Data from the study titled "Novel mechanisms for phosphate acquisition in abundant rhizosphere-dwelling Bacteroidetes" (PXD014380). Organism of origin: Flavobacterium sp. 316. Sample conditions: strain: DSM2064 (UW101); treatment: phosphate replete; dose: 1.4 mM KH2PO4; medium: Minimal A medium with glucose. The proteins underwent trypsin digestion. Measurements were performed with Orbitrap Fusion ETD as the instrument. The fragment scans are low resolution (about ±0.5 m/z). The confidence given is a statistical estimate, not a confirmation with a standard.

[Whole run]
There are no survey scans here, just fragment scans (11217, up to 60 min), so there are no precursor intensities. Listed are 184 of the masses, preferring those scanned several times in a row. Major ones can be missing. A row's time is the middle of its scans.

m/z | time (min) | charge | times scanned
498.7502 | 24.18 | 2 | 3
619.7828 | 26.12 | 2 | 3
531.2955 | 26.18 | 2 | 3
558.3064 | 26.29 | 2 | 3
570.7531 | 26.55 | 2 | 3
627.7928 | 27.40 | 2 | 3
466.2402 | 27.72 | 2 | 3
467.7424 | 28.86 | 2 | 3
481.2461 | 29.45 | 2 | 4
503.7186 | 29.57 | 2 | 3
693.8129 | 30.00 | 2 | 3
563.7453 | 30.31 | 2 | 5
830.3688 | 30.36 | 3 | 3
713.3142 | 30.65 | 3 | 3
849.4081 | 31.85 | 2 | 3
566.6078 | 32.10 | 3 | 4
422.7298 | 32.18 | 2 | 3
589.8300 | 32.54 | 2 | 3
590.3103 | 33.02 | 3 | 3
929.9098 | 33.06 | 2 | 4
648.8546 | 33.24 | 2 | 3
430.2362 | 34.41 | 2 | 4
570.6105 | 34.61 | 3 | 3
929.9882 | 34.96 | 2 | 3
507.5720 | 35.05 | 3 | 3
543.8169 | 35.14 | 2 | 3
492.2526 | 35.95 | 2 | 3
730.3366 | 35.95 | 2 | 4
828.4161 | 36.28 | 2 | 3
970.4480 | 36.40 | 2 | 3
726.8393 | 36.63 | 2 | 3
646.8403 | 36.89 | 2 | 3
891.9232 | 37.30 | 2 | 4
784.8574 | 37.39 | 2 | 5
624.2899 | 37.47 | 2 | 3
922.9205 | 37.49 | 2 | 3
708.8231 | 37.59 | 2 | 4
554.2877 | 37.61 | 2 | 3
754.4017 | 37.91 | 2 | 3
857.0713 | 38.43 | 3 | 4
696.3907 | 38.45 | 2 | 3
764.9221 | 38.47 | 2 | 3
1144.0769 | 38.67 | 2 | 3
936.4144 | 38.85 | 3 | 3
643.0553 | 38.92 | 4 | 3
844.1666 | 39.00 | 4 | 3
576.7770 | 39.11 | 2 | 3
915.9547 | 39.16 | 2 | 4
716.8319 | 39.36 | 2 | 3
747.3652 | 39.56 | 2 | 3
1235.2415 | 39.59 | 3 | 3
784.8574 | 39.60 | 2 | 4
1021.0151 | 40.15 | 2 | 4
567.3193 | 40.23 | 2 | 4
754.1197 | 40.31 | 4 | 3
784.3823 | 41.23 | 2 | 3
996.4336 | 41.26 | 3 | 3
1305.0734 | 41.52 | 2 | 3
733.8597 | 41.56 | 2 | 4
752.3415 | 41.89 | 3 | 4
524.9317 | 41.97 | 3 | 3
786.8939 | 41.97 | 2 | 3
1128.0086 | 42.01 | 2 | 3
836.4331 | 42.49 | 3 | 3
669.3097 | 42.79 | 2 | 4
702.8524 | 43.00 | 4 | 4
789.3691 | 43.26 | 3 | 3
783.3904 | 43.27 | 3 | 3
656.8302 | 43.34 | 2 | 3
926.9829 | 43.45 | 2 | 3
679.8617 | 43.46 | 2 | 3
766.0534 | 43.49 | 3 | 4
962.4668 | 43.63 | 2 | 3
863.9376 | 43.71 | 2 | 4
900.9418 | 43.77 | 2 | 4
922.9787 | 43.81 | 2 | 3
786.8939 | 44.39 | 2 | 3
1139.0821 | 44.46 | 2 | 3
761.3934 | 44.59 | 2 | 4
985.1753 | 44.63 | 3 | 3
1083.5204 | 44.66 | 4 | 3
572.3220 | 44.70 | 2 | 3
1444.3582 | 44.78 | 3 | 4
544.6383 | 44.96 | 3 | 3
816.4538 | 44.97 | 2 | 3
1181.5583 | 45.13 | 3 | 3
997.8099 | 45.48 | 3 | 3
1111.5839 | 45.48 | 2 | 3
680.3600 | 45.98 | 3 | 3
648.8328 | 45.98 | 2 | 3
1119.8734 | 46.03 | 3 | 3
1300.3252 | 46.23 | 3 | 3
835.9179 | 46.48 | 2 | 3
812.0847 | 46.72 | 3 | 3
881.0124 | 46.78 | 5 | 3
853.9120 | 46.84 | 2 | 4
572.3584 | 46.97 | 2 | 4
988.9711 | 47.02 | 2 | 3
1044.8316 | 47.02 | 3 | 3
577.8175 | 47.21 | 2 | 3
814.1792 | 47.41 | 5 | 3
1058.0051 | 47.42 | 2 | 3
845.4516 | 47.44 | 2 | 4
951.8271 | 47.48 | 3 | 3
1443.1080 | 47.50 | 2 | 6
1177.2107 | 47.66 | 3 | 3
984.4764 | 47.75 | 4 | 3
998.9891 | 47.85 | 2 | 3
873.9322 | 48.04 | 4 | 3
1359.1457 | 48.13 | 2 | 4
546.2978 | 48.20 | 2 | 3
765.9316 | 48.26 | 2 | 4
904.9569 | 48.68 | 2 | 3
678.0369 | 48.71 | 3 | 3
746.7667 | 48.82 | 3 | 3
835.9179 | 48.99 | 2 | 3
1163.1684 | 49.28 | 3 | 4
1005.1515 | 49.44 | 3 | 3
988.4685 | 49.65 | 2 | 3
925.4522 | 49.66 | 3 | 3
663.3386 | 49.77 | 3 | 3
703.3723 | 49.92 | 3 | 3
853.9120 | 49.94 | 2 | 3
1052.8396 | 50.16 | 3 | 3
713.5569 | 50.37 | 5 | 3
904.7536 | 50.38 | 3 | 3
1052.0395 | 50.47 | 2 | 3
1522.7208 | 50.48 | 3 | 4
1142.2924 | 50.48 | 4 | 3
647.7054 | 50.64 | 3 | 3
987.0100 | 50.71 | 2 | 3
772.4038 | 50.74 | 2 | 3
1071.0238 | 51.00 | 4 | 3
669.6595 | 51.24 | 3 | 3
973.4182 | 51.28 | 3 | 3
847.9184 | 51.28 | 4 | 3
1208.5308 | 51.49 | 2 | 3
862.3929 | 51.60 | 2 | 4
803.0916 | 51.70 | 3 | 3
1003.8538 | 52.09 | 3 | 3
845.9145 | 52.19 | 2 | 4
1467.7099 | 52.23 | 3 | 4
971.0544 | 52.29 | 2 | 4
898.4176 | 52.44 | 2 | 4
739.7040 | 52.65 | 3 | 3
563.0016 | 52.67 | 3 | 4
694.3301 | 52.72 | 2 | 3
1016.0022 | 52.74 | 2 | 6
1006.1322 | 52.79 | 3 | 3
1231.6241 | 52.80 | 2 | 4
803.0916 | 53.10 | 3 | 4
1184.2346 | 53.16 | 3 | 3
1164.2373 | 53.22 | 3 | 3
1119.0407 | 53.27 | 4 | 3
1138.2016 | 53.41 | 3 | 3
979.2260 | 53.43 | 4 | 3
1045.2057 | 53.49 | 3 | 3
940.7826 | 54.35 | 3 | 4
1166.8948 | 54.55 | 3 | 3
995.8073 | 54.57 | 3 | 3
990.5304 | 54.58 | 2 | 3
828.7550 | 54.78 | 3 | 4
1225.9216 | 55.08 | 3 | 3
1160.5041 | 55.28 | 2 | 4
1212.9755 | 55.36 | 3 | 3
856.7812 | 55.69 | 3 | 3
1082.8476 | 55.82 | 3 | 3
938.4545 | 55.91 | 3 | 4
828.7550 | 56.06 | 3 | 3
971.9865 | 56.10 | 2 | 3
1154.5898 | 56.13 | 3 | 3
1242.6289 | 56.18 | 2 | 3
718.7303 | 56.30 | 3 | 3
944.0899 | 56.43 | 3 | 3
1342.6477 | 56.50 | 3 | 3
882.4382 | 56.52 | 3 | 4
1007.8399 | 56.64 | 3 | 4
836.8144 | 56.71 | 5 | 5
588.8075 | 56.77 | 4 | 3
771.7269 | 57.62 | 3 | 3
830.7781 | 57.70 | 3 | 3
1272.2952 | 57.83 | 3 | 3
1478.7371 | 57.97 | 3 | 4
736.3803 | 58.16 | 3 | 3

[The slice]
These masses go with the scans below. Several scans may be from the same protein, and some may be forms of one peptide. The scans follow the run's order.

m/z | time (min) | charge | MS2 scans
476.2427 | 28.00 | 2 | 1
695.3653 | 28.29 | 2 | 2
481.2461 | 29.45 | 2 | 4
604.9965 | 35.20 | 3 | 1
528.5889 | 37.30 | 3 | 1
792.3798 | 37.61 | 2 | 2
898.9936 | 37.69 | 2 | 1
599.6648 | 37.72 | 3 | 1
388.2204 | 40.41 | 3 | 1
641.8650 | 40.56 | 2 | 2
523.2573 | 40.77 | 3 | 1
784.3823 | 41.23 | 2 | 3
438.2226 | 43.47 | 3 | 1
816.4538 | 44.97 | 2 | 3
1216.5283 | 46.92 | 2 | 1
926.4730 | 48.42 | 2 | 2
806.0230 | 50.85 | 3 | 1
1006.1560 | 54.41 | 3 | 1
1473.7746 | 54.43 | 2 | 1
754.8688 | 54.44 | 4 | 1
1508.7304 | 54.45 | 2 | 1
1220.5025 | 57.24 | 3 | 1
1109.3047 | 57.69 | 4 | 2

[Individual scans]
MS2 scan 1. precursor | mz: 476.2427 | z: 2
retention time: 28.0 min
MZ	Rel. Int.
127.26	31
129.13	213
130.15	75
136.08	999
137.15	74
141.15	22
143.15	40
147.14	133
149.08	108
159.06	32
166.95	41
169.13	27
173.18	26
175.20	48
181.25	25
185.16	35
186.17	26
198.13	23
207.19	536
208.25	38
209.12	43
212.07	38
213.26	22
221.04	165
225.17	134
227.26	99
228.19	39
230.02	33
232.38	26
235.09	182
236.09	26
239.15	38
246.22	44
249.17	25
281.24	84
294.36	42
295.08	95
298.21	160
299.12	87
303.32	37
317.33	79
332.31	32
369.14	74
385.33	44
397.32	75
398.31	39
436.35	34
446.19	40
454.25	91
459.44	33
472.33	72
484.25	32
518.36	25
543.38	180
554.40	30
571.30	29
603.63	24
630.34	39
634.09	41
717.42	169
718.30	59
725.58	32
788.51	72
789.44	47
Peak identities: 147.14 = y1 +K, 246.22 = y2 +V, 317.33 = y3 +A, 543.38 = y5 +PE, 630.34 = y6 +S, 717.42 = y7 +S, 788.51 = y8 +A, 235.09 = b2 +YA, 129.13 = y1-H2O, 207.19 = a2, 718.30 = y7 iso1, 789.44 = y8 iso1
Proposed peptide: YASSPEAVK
Posterior probability: 99%
Source protein: 4-deoxy-L-threo-5-hexosulose-uronate ketol-isomerase (kduI, A0ABY0M288, Flavobacterium anhuiense)

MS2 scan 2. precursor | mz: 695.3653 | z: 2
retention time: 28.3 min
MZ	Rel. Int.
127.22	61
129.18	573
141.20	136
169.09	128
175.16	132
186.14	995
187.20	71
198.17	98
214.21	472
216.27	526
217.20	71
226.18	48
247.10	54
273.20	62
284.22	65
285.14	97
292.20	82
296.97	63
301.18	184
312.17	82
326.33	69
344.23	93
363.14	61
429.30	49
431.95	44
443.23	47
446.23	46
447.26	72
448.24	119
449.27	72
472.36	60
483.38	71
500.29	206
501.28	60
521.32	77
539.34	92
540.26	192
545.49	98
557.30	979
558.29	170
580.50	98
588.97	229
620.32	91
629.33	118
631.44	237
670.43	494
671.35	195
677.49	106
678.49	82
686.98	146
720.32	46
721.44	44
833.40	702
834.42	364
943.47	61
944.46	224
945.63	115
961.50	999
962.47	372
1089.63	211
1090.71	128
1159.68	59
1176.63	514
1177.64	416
Peak identities: 175.16 = y1 +R, 500.29 = y4 +PNN, 670.43 = y6 +LG, 833.40 = y7 +Y, 961.50 = y8 +Q, 1089.63 = y9 +K, 545.49 = y9^2+, 1176.63 = y10 +S, 588.97 = y10^2+, 214.21 = b2 +NV, 301.18 = b3 +S, 429.30 = b4 +K, 720.32 = b6 +QY, 483.38 = y4-NH3, 943.47 = y8-H2O, 944.46 = y8-NH3, 1159.68 = y10-NH3, 629.33 = y11-H2O^2+, 284.22 = b3-NH3, 186.14 = a2, 273.20 = a3, 539.34 = b5-H2O or y5-H2O, 540.26 = b5-NH3 or y5-NH3, 557.30 = y5 or b5, 501.28 = y4 iso1, 671.35 = y6 iso1, 834.42 = y7 iso1, 945.63 = y8-NH3 iso1, 962.47 = y8 iso1, 1090.71 = y9 iso1, 1177.64 = y10 iso1
Proposed peptide: NVSKQYLGPNNR
Posterior probability: 99%
Source protein: chitinase (NU08_0560, A0A444W5N3, Flavobacterium anhuiense)

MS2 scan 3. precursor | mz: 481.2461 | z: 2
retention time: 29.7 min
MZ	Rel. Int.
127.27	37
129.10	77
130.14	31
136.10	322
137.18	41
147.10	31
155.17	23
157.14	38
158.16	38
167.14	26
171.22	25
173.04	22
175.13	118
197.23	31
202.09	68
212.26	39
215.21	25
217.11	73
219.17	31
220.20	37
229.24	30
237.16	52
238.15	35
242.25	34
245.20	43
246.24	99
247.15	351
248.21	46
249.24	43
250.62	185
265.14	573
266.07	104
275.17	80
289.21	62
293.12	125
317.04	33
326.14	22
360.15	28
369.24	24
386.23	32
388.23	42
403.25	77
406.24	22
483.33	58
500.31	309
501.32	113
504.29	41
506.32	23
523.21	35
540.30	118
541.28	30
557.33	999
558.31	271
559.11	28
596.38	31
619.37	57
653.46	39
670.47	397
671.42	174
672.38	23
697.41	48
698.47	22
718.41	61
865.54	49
Relative to scan 2, the neutral mass is about 428.24 Da lighter. Shared peaks include that scan's y1, y4 and y6.
Peak identities: 175.13 = y1 +R, 289.21 = y2 +N, 403.25 = y3 +N, 500.31 = y4 +P, 250.62 = y4^2+, 557.33 = y5 +G, 670.47 = y6 +L, 157.14 = y1-H2O, 386.23 = y3-NH3, 483.33 = y4-NH3, 540.30 = y5-NH3, 653.46 = y6-NH3, 275.17 = b2-NH3, 388.23 = b3-NH3, 136.10 = Y immonium, 501.32 = y4 iso1, 558.31 = y5 iso1, 671.42 = y6 iso1
Proposed peptide: QYLGPNNR
Posterior probability: 99%
Source protein: chitinase (NU08_0560, A0A444W5N3, Flavobacterium anhuiense)

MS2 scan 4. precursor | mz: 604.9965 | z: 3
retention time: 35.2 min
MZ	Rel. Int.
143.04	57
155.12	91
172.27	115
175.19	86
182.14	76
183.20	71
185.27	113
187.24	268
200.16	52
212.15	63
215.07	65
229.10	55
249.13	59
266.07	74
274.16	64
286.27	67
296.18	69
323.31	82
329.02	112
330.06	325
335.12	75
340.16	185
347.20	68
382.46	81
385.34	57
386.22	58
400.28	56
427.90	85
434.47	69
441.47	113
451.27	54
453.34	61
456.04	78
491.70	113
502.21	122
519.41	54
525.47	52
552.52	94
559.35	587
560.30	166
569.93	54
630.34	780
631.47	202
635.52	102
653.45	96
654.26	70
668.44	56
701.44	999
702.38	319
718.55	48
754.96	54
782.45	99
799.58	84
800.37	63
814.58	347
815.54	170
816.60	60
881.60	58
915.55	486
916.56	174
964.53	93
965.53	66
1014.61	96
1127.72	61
Peak identities: 175.19 = y1 +R, 274.16 = y2 +V, 502.21 = y4 +NN, 559.35 = y5 +G, 630.34 = y6 +A, 701.44 = y7 +A, 814.58 = y8 +I, 915.55 = y9 +T, 1014.61 = y10 +V, 1127.72 = y11 +L, 200.16 = b2 +QA, 347.20 = b3 +M[+15.9949], 799.58 = b7, 400.28 = b7^2+, 182.14 = b2-H2O, 330.06 = b3-NH3, 668.44 = b6-H2O, 782.45 = b7-NH3, 560.30 = y5 iso1, 631.47 = y6 iso1, 702.38 = y7 iso1, 815.54 = y8 iso1, 916.56 = y9 iso1
Proposed peptide: QAM[+15.9949]PNKLVTIAAGNNVR
Posterior probability: 99%
Source protein: chitinase (NU08_0560, A0A444W5N3, Flavobacterium anhuiense)

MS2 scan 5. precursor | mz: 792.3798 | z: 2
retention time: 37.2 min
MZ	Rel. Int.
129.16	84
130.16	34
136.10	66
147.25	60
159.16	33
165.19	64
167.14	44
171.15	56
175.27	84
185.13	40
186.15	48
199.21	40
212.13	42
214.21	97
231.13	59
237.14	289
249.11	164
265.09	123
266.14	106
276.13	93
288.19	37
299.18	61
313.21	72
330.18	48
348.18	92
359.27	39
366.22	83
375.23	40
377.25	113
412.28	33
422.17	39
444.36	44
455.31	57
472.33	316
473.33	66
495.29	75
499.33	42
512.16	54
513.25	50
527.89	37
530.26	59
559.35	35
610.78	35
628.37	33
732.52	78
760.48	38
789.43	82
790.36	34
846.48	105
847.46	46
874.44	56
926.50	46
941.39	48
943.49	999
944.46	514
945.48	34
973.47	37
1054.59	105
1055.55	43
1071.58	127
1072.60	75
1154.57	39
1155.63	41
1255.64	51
Peak identities: 175.27 = y1 +R, 288.19 = y2 +L, 375.23 = y3 +S, 472.33 = y4 +P, 732.52 = y6 +PY, 789.43 = y7 +G, 846.48 = y8 +G, 943.49 = y9 +P, 1071.58 = y10 +Q, 265.09 = b2 +TY, 366.22 = b3 +T, 513.25 = b4 +M[+15.9949], 455.31 = y4-NH3, 926.50 = y9-NH3, 1054.59 = y10-NH3, 348.18 = b3-H2O, 495.29 = b4-H2O, 237.14 = a2, 136.10 = Y immonium, 473.33 = y4 iso1, 790.36 = y7 iso1, 847.46 = y8 iso1, 944.46 = y9 iso1, 1055.55 = y10-NH3 iso1, 1072.60 = y10 iso1
Proposed peptide: TYTM[+15.9949]QPGGPYPSLR
Posterior probability: 99%
Source protein: chitinase (NU08_0560, A0A444W5N3, Flavobacterium anhuiense)

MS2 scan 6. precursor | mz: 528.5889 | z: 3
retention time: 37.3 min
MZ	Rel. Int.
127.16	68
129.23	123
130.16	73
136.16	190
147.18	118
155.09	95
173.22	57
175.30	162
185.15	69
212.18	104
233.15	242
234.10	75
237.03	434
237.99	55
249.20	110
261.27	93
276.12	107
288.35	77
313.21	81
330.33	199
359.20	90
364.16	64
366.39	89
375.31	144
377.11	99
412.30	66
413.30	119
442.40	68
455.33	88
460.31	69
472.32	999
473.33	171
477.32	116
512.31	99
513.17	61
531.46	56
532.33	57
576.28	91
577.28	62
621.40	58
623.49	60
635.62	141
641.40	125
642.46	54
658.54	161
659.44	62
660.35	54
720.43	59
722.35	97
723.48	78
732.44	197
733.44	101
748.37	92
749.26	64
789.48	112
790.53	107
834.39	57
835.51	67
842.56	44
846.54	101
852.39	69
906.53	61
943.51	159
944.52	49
Same neutral mass as scan 5, in a different charge state and at about the same time. Shared peaks include that scan's y1, y2, y3, y4, y6, y7, y8 and y9.
Peak identities: 175.30 = y1 +R, 288.35 = y2 +L, 375.31 = y3 +S, 472.32 = y4 +P, 732.44 = y6 +PY, 789.48 = y7 +G, 846.54 = y8 +G, 943.51 = y9 +P, 641.40 = b5, 852.39 = b8 +PGG, 455.33 = y4-NH3, 720.43 = b6-H2O, 834.39 = b8-H2O, 237.03 = y4^2+ or a2, 136.16 = Y immonium, 473.33 = y4 iso1, 642.46 = b5 iso1, 733.44 = y6 iso1, 944.52 = y9 iso1
Proposed peptide: TYTM[+15.9949]QPGGPYPSLR
Posterior probability: 99%
Source protein: chitinase (NU08_0560, A0A444W5N3, Flavobacterium anhuiense)

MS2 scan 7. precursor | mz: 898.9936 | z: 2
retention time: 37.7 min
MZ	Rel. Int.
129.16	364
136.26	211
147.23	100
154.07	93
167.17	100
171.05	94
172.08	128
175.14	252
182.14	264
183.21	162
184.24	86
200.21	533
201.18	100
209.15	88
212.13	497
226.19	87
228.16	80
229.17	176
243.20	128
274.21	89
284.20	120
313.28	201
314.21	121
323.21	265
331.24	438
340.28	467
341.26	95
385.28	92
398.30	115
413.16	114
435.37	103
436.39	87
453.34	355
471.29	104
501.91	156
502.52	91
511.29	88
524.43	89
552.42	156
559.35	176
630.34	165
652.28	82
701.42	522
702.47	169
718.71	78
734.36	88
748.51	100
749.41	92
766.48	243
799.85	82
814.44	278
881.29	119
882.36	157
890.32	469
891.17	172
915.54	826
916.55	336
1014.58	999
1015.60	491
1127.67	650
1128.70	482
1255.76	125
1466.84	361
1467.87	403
Relative to scan 4, the neutral mass is about 16.00 Da lighter. Shared peaks include that scan's y2, y5, y6, y7, y8, y9, y10 and y11. Shifted by that mass: that scan's b3 to 331.24.
Peak identities: 175.14 = y1 +R, 274.21 = y2 +V, 559.35 = y5 +GNN, 630.34 = y6 +A, 701.42 = y7 +A, 814.44 = y8 +I, 915.54 = y9 +T, 1014.58 = y10 +V, 1127.67 = y11 +L, 1255.76 = y12 +K, 1466.84 = y14 +PN, 200.21 = b2 +QA, 331.24 = b3 +M, 182.14 = b2-H2O, 313.28 = b3-H2O, 652.28 = b6-H2O, 766.48 = b7-NH3, 172.08 = a2, 890.32 = p-H2O^2+, 702.47 = y7 iso1, 916.55 = y9 iso1, 1015.60 = y10 iso1, 1128.70 = y11 iso1, 1467.87 = y14 iso1
Proposed peptide: QAMPNKLVTIAAGNNVR
Posterior probability: 99%
Source protein: chitinase (NU08_0560, A0A444W5N3, Flavobacterium anhuiense)

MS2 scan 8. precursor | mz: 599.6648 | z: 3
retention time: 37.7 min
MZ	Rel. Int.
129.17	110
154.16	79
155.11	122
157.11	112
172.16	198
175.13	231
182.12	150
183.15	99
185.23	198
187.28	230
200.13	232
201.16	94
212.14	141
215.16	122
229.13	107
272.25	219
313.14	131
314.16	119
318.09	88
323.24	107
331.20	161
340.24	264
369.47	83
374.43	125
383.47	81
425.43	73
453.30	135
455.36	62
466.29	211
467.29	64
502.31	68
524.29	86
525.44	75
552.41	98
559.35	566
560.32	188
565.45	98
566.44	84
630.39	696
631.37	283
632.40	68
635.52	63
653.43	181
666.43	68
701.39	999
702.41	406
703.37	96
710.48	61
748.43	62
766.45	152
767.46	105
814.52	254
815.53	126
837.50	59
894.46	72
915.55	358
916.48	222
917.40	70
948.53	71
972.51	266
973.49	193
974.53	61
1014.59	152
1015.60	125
Same neutral mass as scan 7, in a different charge state and at about the same time. Recurring here: scan 7's b3, y1, y5, y6, y7, y8, y9 and y10.
Peak identities: 175.13 = y1 +R, 502.31 = y4 +NNV, 559.35 = y5 +G, 630.39 = y6 +A, 701.39 = y7 +A, 814.52 = y8 +I, 915.55 = y9 +T, 1014.59 = y10 +V, 200.13 = b2 +QA, 331.20 = b3 +M, 157.11 = y1-H2O, 182.12 = b2-H2O, 313.14 = b3-H2O, 524.29 = b5-H2O, 766.45 = b7-NH3, 172.16 = a2, 560.32 = y5 iso1, 631.37 = y6 iso1, 702.41 = y7 iso1, 815.53 = y8 iso1, 916.48 = y9 iso1
Proposed peptide: QAMPNKLVTIAAGNNVR
Posterior probability: 99%
Source protein: chitinase (NU08_0560, A0A444W5N3, Flavobacterium anhuiense)

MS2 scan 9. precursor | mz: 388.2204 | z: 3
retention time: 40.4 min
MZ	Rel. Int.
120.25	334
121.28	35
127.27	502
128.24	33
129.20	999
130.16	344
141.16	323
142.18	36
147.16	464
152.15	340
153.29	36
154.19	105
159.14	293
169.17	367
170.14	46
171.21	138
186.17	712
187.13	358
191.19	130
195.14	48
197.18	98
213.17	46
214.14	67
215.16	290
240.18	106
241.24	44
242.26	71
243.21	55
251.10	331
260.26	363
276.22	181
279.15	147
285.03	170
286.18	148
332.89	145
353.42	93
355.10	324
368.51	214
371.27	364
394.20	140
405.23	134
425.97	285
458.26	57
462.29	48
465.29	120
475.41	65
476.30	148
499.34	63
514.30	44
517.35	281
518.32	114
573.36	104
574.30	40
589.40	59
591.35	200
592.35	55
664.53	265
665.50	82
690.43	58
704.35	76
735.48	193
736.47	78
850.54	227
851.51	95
Peak identities: 147.16 = y1 +K, 260.26 = y2 +L, 195.14 = y3^2+ +E, 517.35 = y4 +K, 664.53 = y5 +F, 332.89 = y5^2+, 735.48 = y6 +A, 368.51 = y6^2+, 850.54 = y7 +D, 425.97 = y7^2+, 475.41 = y8^2+ +V, 214.14 = b2 +NV, 129.20 = y1-H2O, 242.26 = y2-H2O, 371.27 = y3-H2O, 197.18 = b2-NH3, 186.17 = a2, 120.25 = F immonium, 518.32 = y4 iso1, 665.50 = y5 iso1, 736.47 = y6 iso1, 851.51 = y7 iso1
Proposed peptide: NVVDAFKELK
Posterior probability: 99%
Source protein: chitinase (NU08_0560, A0A444W5N3, Flavobacterium anhuiense)

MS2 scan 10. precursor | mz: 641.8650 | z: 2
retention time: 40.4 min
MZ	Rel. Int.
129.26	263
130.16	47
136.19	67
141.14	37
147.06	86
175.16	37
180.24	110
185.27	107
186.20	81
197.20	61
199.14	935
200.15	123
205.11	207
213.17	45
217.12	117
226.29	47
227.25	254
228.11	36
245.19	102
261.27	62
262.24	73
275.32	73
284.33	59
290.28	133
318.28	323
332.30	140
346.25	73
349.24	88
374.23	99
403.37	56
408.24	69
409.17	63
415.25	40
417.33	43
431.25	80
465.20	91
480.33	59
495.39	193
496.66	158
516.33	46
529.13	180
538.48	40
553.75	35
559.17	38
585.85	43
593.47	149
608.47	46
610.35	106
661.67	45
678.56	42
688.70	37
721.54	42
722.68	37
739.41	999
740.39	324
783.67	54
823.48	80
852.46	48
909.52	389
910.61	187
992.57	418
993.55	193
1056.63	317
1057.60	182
Peak identities: 147.06 = y1 +K, 275.32 = y2 +K, 332.30 = y3 +G, 495.39 = y4 +Y, 739.41 = y6 +PF, 852.46 = y7 +L, 909.52 = y8 +G, 1056.63 = y9 +M[+15.9949], 529.13 = y9^2+, 227.25 = b2 +LI, 374.23 = b3 +M[+15.9949], 431.25 = b4 +G, 129.26 = y1-H2O, 721.54 = y6-H2O, 199.14 = a2, 346.25 = a3, 403.37 = a4, 136.19 = Y immonium, 740.39 = y6 iso1, 910.61 = y8 iso1, 1057.60 = y9 iso1
Proposed peptide: LIM[+15.9949]GLPFYGKK
Posterior probability: 99%
Source protein: chitinase (NU08_0560, A0A444W5N3, Flavobacterium anhuiense)

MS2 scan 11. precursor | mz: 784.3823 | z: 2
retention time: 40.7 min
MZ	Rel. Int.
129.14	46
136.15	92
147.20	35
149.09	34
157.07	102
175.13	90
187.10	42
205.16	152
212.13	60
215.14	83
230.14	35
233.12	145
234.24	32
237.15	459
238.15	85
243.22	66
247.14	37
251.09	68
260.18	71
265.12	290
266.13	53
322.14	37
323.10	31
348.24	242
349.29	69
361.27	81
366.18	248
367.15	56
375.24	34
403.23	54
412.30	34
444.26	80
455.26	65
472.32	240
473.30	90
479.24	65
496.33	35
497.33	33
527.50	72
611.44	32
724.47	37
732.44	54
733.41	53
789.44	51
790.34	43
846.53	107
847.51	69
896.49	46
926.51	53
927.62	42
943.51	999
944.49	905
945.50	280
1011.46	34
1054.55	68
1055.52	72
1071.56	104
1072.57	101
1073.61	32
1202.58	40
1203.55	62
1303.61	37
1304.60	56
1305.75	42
Compared with scan 6, the neutral mass is about 15.99 Da lighter. Shared peaks include that scan's y1, y3, y4, y6, y7, y8 and y9.
Peak identities: 175.13 = y1 +R, 375.24 = y3 +SL, 472.32 = y4 +P, 732.44 = y6 +PY, 789.44 = y7 +G, 846.53 = y8 +G, 943.51 = y9 +P, 1071.56 = y10 +Q, 1202.58 = y11 +M, 1303.61 = y12 +T, 265.12 = b2 +TY, 366.18 = b3 +T, 157.07 = y1-H2O, 455.26 = y4-NH3, 926.51 = y9-NH3, 1054.55 = y10-NH3, 247.14 = b2-H2O, 348.24 = b3-H2O, 479.24 = b4-H2O, 237.15 = a2, 136.15 = Y immonium, 367.15 = b3 iso1, 473.30 = y4 iso1, 847.51 = y8 iso1
Proposed peptide: TYTMQPGGPYPSLR
Posterior probability: 99%
Source protein: chitinase (NU08_0560, A0A444W5N3, Flavobacterium anhuiense)

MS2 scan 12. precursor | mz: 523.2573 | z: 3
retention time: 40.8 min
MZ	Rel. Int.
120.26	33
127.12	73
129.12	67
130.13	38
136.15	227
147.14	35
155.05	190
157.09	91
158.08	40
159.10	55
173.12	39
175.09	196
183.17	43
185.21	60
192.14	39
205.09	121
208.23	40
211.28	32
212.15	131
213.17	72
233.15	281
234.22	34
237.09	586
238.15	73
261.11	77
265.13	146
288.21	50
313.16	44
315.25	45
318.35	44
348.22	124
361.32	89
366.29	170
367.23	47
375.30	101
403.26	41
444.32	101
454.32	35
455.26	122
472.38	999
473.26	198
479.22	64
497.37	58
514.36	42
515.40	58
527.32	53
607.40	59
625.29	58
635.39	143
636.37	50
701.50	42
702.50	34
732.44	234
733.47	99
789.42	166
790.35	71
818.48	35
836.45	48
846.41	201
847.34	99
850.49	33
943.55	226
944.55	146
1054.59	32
Same neutral mass as scan 11, at another charge and at about the same time. Shared peaks include scan 11's b2, b3, y1, y3, y6, y7, y8 and y9.
Peak identities: 175.09 = y1 +R, 288.21 = y2 +L, 375.30 = y3 +S, 635.39 = y5 +YP, 318.35 = y5^2+, 732.44 = y6 +P, 789.42 = y7 +G, 846.41 = y8 +G, 943.55 = y9 +P, 265.13 = b2 +TY, 366.29 = b3 +T, 497.37 = b4 +M, 625.29 = b5 +Q, 836.45 = b8 +PGG, 157.09 = y1-H2O, 454.32 = y4-H2O, 455.26 = y4-NH3, 1054.59 = y10-NH3, 348.22 = b3-H2O, 479.22 = b4-H2O, 237.09 = a2, 472.38 = y4 or y9^2+, 136.15 = Y immonium, 367.23 = b3 iso1, 636.37 = y5 iso1, 733.47 = y6 iso1, 790.35 = y7 iso1, 847.34 = y8 iso1, 944.55 = y9 iso1
Proposed peptide: TYTMQPGGPYPSLR
Posterior probability: 99%
Source protein: chitinase (NU08_0560, A0A444W5N3, Flavobacterium anhuiense)

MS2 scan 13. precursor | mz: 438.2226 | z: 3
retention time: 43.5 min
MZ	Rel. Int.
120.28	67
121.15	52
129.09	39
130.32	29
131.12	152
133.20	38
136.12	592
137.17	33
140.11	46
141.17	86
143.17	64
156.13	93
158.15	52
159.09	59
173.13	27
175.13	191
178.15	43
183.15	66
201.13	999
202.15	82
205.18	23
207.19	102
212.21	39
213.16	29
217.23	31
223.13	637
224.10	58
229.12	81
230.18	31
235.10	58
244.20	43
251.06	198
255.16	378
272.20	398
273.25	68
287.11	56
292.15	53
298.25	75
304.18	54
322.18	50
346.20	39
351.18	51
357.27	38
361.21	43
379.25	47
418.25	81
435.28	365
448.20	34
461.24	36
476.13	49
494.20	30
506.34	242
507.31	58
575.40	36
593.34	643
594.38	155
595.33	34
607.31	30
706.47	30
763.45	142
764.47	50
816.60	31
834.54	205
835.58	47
Peak identities: 175.13 = y1 +R, 272.20 = y2 +P, 435.28 = y3 +Y, 506.34 = y4 +A, 593.34 = y5 +S, 706.47 = y6 +I, 763.45 = y7 +G, 834.54 = y8 +A, 229.12 = b2 +DI, 607.31 = b6, 304.18 = b6^2+, 158.15 = y1-NH3, 255.16 = y2-NH3, 461.24 = b4-H2O, 201.13 = a2, 136.12 = Y immonium, 507.31 = y4 iso1, 594.38 = y5 iso1, 764.47 = y7 iso1, 835.58 = y8 iso1
Proposed peptide: DISYAGISAYPR
Posterior probability: 99%
Source protein: chitinase (NU08_0560, A0A444W5N3, Flavobacterium anhuiense)

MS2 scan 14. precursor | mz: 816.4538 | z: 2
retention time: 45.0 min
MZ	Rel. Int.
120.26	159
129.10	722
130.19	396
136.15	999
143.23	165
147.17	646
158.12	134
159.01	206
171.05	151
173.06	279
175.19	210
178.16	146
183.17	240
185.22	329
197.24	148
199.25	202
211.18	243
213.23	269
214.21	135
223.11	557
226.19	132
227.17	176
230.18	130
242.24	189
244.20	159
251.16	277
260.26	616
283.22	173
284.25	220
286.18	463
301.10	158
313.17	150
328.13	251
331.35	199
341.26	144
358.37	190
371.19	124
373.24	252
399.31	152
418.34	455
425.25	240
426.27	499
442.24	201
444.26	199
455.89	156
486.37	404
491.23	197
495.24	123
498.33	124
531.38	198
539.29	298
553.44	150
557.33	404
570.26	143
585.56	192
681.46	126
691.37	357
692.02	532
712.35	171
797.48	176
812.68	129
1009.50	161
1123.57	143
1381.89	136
Peak identities: 147.17 = y1 +K, 260.26 = y2 +L, 373.24 = y3 +L, 486.37 = y4 +L, 812.68 = y7 +NLV, 1381.89 = y12, 691.37 = y12^2+, 251.16 = b2 +YS, 129.10 = y1-H2O, 242.24 = y2-H2O, 681.46 = y6-NH3, 223.11 = a2, 585.56 = y5 or y10^2+
Proposed peptide: YSPDDNKNLVLLLK
Posterior probability: 99%
Source protein: chitinase (NU08_0560, A0A444W5N3, Flavobacterium anhuiense)

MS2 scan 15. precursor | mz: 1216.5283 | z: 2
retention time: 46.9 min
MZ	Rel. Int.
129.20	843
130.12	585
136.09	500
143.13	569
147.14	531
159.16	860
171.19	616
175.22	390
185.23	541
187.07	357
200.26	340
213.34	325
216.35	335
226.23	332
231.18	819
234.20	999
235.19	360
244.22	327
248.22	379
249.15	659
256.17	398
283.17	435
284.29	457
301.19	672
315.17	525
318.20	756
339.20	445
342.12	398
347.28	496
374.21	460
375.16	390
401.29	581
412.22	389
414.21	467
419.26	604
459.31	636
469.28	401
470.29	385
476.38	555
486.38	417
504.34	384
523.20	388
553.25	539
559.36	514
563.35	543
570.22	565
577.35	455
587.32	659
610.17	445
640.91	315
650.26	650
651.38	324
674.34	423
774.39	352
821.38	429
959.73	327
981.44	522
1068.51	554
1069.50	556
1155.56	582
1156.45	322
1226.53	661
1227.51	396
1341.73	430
Peak identities: 147.14 = y1 +K, 234.20 = y2 +S, 347.28 = y3 +L, 476.38 = y4 +E, 563.35 = y5 +S, 650.26 = y6 +S, 981.44 = y9 +C[+57.0215]GN, 1068.51 = y10 +S, 1155.56 = y11 +S, 1226.53 = y12 +A, 1341.73 = y13 +D, 171.19 = b2 +GL, 318.20 = b3 +M[+15.9949], 419.26 = b4 +T, 129.20 = y1-H2O, 587.32 = b5-H2O, 674.34 = b6-H2O, 143.13 = a2, 821.38 = y8 or y15^2+, 159.16 = W immonium, 651.38 = y6 iso1, 1156.45 = y11 iso1, 1227.51 = y12 iso1
Proposed peptide: GLM[+15.9949]TWSVNWDASSC[+57.0215]GNSSELSK
Posterior probability: 99%
Source protein: chitinase (NU08_0560, A0A444W5N3, Flavobacterium anhuiense)

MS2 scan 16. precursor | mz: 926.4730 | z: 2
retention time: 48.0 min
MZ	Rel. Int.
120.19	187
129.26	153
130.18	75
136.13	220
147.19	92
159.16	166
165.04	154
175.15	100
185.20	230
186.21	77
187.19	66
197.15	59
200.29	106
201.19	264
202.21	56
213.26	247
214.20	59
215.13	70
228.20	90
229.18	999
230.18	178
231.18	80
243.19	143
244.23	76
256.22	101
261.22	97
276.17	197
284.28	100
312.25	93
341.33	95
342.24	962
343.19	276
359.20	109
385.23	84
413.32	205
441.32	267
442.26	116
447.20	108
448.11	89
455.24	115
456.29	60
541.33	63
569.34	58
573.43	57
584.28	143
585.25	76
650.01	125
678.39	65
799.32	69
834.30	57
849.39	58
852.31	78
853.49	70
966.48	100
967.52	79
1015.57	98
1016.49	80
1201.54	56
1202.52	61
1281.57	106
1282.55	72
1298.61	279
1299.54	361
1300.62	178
Peak identities: 147.19 = y1 +K, 447.20 = y3 +NW, 584.28 = y4 +H, 799.32 = y6 +NT, 1015.57 = y8 +TD, 1201.54 = y9 +W, 1298.61 = y10 +P, 650.01 = y10^2+, 229.18 = b2 +VE, 342.24 = b3 +I, 441.32 = b4 +V, 1281.57 = y10-NH3, 201.19 = a2, 413.32 = a4, 159.16 = W immonium, 1016.49 = y8 iso1, 1282.55 = y10-NH3 iso1
Proposed peptide: VEIVLPWTDNTHNWK
Posterior probability: 95%
Source protein: chitinase (NU08_0560, A0A444W5N3, Flavobacterium anhuiense)

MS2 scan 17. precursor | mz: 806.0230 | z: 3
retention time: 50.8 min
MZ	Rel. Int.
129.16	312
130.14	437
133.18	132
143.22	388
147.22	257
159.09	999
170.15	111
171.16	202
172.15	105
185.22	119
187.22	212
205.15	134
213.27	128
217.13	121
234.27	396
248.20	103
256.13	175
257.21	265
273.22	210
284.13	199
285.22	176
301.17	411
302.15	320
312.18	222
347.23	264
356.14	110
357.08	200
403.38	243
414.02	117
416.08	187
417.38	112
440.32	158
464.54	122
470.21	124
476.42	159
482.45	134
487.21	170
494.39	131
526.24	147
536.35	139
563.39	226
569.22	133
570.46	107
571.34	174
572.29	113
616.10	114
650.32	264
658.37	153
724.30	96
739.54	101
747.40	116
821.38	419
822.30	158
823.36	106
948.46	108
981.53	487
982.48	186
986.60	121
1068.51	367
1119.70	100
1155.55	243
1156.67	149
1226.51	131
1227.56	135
Compared with scan 15, this peptide measures about 15.99 Da lighter. Recurring here: scan 15's y3, y4, y5, y6, y9, y10, y11 and y12. Shifted by that mass: that scan's b4 to 403.38.
Peak identities: 147.22 = y1 +K, 234.27 = y2 +S, 347.23 = y3 +L, 476.42 = y4 +E, 563.39 = y5 +S, 650.32 = y6 +S, 981.53 = y9 +C[+57.0215]GN, 1068.51 = y10 +S, 1155.55 = y11 +S, 1226.51 = y12 +A, 171.16 = b2 +GL, 403.38 = b4 +MT, 129.16 = y1-H2O, 130.14 = y1-NH3, 217.13 = y2-NH3, 284.13 = b3-H2O, 571.34 = b5-H2O, 658.37 = b6-H2O, 143.22 = a2, 747.40 = y7-NH3 or a7, 821.38 = y8 or y15^2+, 159.09 = W immonium, 982.48 = y9 iso1, 1156.67 = y11 iso1
Proposed peptide: GLMTWSVNWDASSC[+57.0215]GNSSELSK
Posterior probability: 99%
Source protein: chitinase (NU08_0560, A0A444W5N3, Flavobacterium anhuiense)

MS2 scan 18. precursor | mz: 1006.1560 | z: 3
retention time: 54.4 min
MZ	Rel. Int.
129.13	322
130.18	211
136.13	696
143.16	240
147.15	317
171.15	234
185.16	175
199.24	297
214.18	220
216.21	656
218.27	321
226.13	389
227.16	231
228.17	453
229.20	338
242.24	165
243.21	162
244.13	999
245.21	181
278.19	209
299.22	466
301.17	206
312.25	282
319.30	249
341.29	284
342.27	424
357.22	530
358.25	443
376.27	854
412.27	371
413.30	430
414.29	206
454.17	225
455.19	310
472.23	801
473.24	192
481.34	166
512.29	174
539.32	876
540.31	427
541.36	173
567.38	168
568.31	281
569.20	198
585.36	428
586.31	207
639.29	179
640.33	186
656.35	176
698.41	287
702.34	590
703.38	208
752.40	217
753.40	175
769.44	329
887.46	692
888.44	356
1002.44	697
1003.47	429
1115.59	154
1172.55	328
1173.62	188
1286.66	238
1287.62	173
Peak identities: 147.15 = y1 +K, 218.27 = y2 +A, 319.30 = y3 +T, 376.27 = y4 +G, 539.32 = y5 +Y, 702.34 = y6 +Y, 887.46 = y8 +GQ, 1002.44 = y9 +D, 1115.59 = y10 +L, 1172.55 = y11 +G, 1286.66 = y12 +N, 244.13 = b2 +NE, 357.22 = b3 +L, 472.23 = b4 +D, 585.36 = b5 +L, 698.41 = b6 +L, 769.44 = b7 +A, 129.13 = y1-H2O, 301.17 = y3-H2O, 226.13 = b2-H2O, 454.17 = b4-H2O, 455.19 = b4-NH3, 567.38 = b5-H2O, 568.31 = b5-NH3, 752.40 = b7-NH3, 216.21 = a2, 136.13 = Y immonium, 473.24 = b4 iso1, 586.31 = b5 iso1, 703.38 = y6 iso1, 888.44 = y8 iso1, 1003.47 = y9 iso1, 1173.62 = y11 iso1, 1287.62 = y12 iso1
Proposed peptide: NELDLLAVQLYNTGGENGLDGQYYGTAK
Posterior probability: 99%
Source protein: chitinase (NU08_0560, A0A444W5N3, Flavobacterium anhuiense)

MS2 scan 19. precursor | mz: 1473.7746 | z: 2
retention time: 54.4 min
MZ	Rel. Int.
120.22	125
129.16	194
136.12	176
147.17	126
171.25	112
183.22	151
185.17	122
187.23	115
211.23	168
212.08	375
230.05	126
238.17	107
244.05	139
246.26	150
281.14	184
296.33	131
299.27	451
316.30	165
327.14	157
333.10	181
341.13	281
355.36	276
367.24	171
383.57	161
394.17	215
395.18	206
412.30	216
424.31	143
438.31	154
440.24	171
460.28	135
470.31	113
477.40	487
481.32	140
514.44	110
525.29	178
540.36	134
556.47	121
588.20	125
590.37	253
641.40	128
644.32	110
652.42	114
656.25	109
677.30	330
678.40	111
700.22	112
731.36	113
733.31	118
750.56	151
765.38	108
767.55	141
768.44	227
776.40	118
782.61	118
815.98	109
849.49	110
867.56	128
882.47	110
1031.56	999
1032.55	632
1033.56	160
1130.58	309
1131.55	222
Peak identities: 147.17 = y1 +K, 246.26 = y2 +V, 333.10 = y3 +S, 477.40 = y5 +SG, 590.37 = y6 +I, 677.30 = y7 +S, 776.40 = y8 +V, 1031.56 = y11 +PGT, 1130.58 = y12 +V, 355.36 = b4, 782.61 = b8, 129.16 = y1-H2O, 460.28 = y5-NH3, 652.42 = b7-NH3, 765.38 = b8-NH3, 230.05 = a3, 327.14 = a4, 641.40 = a7, 120.22 = F immonium, 678.40 = y7 iso1, 1032.55 = y11 iso1, 1131.55 = y12 iso1
Proposed peptide: GSIPNSLLNQVDTSFGSVVPGTVSISGSVK
Posterior probability: 90%
Source protein: chitinase (NU08_0560, A0A444W5N3, Flavobacterium anhuiense)

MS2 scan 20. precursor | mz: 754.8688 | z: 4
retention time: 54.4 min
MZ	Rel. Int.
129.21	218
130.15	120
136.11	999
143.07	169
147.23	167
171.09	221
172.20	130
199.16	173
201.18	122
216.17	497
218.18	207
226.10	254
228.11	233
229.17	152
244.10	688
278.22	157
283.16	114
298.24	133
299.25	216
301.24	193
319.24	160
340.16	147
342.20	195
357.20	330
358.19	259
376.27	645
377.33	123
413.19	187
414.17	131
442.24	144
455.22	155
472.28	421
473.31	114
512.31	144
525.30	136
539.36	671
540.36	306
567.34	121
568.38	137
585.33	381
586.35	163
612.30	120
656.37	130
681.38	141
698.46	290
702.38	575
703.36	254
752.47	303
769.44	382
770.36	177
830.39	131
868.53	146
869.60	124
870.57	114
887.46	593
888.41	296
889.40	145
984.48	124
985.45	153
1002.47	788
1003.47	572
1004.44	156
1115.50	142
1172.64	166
Same neutral mass as scan 18, in a different charge state and at about the same time. Shared peaks include scan 18's y3, y4, y5, y6, y8, y9, y10 and y11.
Peak identities: 147.23 = y1 +K, 218.18 = y2 +A, 319.24 = y3 +T, 376.27 = y4 +G, 539.36 = y5 +Y, 702.38 = y6 +Y, 830.39 = y7 +Q, 887.46 = y8 +G, 1002.47 = y9 +D, 1115.50 = y10 +L, 1172.64 = y11 +G, 244.10 = b2 +NE, 357.20 = b3 +L, 472.28 = b4 +D, 585.33 = b5 +L, 698.46 = b6 +L, 769.44 = b7 +A, 868.53 = b8 +V, 201.18 = y2-NH3, 301.24 = y3-H2O, 984.48 = y9-H2O, 985.45 = y9-NH3, 226.10 = b2-H2O, 340.16 = b3-NH3, 455.22 = b4-NH3, 567.34 = b5-H2O, 681.38 = b6-NH3, 216.17 = a2, 136.11 = Y immonium, 377.33 = y4 iso1, 473.31 = b4 iso1, 540.36 = y5 iso1, 586.35 = b5 iso1, 703.36 = y6 iso1, 770.36 = b7 iso1, 888.41 = y8 iso1, 1003.47 = y9 iso1
Proposed peptide: NELDLLAVQLYNTGGENGLDGQYYGTAK
Posterior probability: 99%
Source protein: chitinase (NU08_0560, A0A444W5N3, Flavobacterium anhuiense)

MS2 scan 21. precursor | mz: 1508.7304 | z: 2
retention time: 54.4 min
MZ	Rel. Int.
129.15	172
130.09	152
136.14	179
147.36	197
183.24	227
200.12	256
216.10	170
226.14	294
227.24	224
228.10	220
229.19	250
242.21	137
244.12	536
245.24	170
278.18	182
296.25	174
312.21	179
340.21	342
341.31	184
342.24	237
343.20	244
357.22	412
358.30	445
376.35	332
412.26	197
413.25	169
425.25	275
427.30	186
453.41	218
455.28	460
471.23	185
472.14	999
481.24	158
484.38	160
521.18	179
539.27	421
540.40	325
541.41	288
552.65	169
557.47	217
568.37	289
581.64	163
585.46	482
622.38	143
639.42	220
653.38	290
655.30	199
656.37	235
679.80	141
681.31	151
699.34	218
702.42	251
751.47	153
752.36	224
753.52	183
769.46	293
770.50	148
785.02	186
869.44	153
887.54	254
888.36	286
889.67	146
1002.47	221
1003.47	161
The same neutral mass as scan 18, at another charge and at about the same time. Recurring here: that scan's b5, b7, y1, y4, y5, y6, y8 and y9.
Peak identities: 147.36 = y1 +K, 376.35 = y4 +GTA, 539.27 = y5 +Y, 702.42 = y6 +Y, 887.54 = y8 +GQ, 1002.47 = y9 +D, 244.12 = b2 +NE, 357.22 = b3 +L, 472.14 = b4 +D, 585.46 = b5 +L, 769.46 = b7 +LA, 129.15 = y1-H2O, 200.12 = y2-H2O, 358.30 = y4-H2O, 869.44 = y8-H2O, 226.14 = b2-H2O, 340.21 = b3-NH3, 455.28 = b4-NH3, 568.37 = b5-NH3, 681.31 = b6-NH3, 751.47 = b7-H2O, 752.36 = b7-NH3, 216.10 = a2, 136.14 = Y immonium, 770.50 = b7 iso1, 1003.47 = y9 iso1
Proposed peptide: NELDLLAVQLYNTGGENGLDGQYYGTAK
Posterior probability: 90%
Source protein: chitinase (NU08_0560, A0A444W5N3, Flavobacterium anhuiense)

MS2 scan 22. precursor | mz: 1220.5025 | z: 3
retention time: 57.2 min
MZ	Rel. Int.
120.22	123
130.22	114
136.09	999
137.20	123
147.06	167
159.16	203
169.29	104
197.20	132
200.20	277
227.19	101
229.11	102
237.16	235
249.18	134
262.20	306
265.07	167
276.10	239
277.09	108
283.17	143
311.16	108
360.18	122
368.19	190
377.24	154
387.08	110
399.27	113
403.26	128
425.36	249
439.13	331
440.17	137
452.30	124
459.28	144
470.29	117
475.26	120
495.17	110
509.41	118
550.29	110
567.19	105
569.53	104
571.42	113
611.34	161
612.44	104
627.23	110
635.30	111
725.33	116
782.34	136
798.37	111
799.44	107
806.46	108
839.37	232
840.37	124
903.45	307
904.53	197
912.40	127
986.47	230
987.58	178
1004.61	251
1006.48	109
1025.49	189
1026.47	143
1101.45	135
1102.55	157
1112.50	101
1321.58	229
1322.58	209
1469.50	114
Peak identities: 147.06 = y1 +K, 262.20 = y2 +D, 425.36 = y3 +Y, 611.34 = y4 +W, 725.33 = y5 +N, 782.34 = y6 +G, 839.37 = y7 +G, 986.47 = y8 +F, 1101.45 = y9 +D, 1321.58 = y11 +GY, 200.20 = b2 +AQ, 567.19 = b5 +YGM[+15.9949], 912.40 = b8 +TED, 1025.49 = b9 +I, 1112.50 = b10 +S, 403.26 = b4-NH3, 550.29 = b5-NH3, 120.22 = F immonium, 136.09 = Y immonium, 159.16 = W immonium, 840.37 = y7 iso1, 987.58 = y8 iso1, 1026.47 = b9 iso1, 1322.58 = y11 iso1
Proposed peptide: AQYGM[+15.9949]TEDISTYC[+57.0215]DYITYFGYDFGGNWYDK
Posterior probability: 99%
Source protein: chitinase (NU08_0560, A0A444W5N3, Flavobacterium anhuiense)

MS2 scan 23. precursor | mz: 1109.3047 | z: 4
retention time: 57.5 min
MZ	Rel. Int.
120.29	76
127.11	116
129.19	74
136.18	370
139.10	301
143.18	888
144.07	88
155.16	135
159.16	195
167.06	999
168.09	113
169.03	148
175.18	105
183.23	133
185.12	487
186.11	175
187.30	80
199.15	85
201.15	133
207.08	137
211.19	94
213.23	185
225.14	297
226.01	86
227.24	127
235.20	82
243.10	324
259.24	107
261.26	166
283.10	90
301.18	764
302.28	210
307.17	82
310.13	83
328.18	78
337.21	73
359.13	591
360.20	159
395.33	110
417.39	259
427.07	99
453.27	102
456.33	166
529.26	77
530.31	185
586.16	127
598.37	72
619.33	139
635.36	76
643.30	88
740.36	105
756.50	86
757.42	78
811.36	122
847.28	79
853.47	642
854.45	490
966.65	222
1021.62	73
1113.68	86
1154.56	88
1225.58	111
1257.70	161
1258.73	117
Peak identities: 175.18 = y1 +R, 530.31 = y4 +QNL, 643.30 = y5 +I, 756.50 = y6 +I, 853.47 = y7 +P, 966.65 = y8 +L, 1113.68 = y9 +F, 1257.70 = y11 +GS, 235.20 = b2 +AY, 1154.56 = b11, 1225.58 = b12 +A, 207.08 = a2, 120.29 = F immonium, 136.18 = Y immonium, 1258.73 = y11 iso1
Proposed peptide: AYYGPGFLLTAAPETQYVQGGYTTYTDTFGSFLPIIQNLR
Posterior probability: 90%
Source protein: chitinase (NU08_0560, A0A444W5N3, Flavobacterium anhuiense)

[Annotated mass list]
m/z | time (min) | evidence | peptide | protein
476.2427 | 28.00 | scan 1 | YASSPEAVK | kduI
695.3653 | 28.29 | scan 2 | NVSKQYLGPNNR | chitinase (A0A444W5N3)
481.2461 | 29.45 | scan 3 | QYLGPNNR | chitinase (A0A444W5N3)
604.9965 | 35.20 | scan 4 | QAM[+15.9949]PNKLVTIAAGNNVR | chitinase (A0A444W5N3)
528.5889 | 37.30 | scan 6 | TYTM[+15.9949]QPGGPYPSLR | chitinase (A0A444W5N3)
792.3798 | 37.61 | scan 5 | TYTM[+15.9949]QPGGPYPSLR | chitinase (A0A444W5N3)
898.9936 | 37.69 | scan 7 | QAMPNKLVTIAAGNNVR | chitinase (A0A444W5N3)
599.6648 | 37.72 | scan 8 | QAMPNKLVTIAAGNNVR | chitinase (A0A444W5N3)
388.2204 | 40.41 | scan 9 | NVVDAFKELK | chitinase (A0A444W5N3)
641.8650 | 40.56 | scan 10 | LIM[+15.9949]GLPFYGKK | chitinase (A0A444W5N3)
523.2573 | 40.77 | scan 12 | TYTMQPGGPYPSLR | chitinase (A0A444W5N3)
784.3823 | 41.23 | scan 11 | TYTMQPGGPYPSLR | chitinase (A0A444W5N3)
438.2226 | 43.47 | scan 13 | DISYAGISAYPR | chitinase (A0A444W5N3)
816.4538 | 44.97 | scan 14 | YSPDDNKNLVLLLK | chitinase (A0A444W5N3)
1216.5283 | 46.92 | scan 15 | GLM[+15.9949]TWSVNWDASSC[+57.0215]GNSSELSK | chitinase (A0A444W5N3)
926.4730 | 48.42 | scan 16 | VEIVLPWTDNTHNWK | chitinase (A0A444W5N3)
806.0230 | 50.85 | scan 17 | GLMTWSVNWDASSC[+57.0215]GNSSELSK | chitinase (A0A444W5N3)
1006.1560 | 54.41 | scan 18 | NELDLLAVQLYNTGGENGLDGQYYGTAK | chitinase (A0A444W5N3)
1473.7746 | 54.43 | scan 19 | GSIPNSLLNQVDTSFGSVVPGTVSISGSVK | chitinase (A0A444W5N3)
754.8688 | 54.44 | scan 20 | NELDLLAVQLYNTGGENGLDGQYYGTAK | chitinase (A0A444W5N3)
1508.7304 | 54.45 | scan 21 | NELDLLAVQLYNTGGENGLDGQYYGTAK | chitinase (A0A444W5N3)
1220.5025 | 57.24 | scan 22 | AQYGM[+15.9949]TEDISTYC[+57.0215]DYITYFGYDFGGNWYDK | chitinase (A0A444W5N3)
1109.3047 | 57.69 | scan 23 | AYYGPGFLLTAAPETQYVQGGYTTYTDTFGSFLPIIQNLR | chitinase (A0A444W5N3)

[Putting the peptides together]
- Scans 2, 3, 4, 5, 6, 7, 8, 9, 10, 11, 12, 13, 14, 15, 16, 17, 18, 19, 20, 21, 22 and 23: 14 peptides of chitinase (NU08_0560, A0A444W5N3, Flavobacterium anhuiense). These scans cover residues 185-198, 202-260, 304-314, 449-478, 850-864, 1277-1288, 1291-1368 and 1439-1474 of its 1578 residues.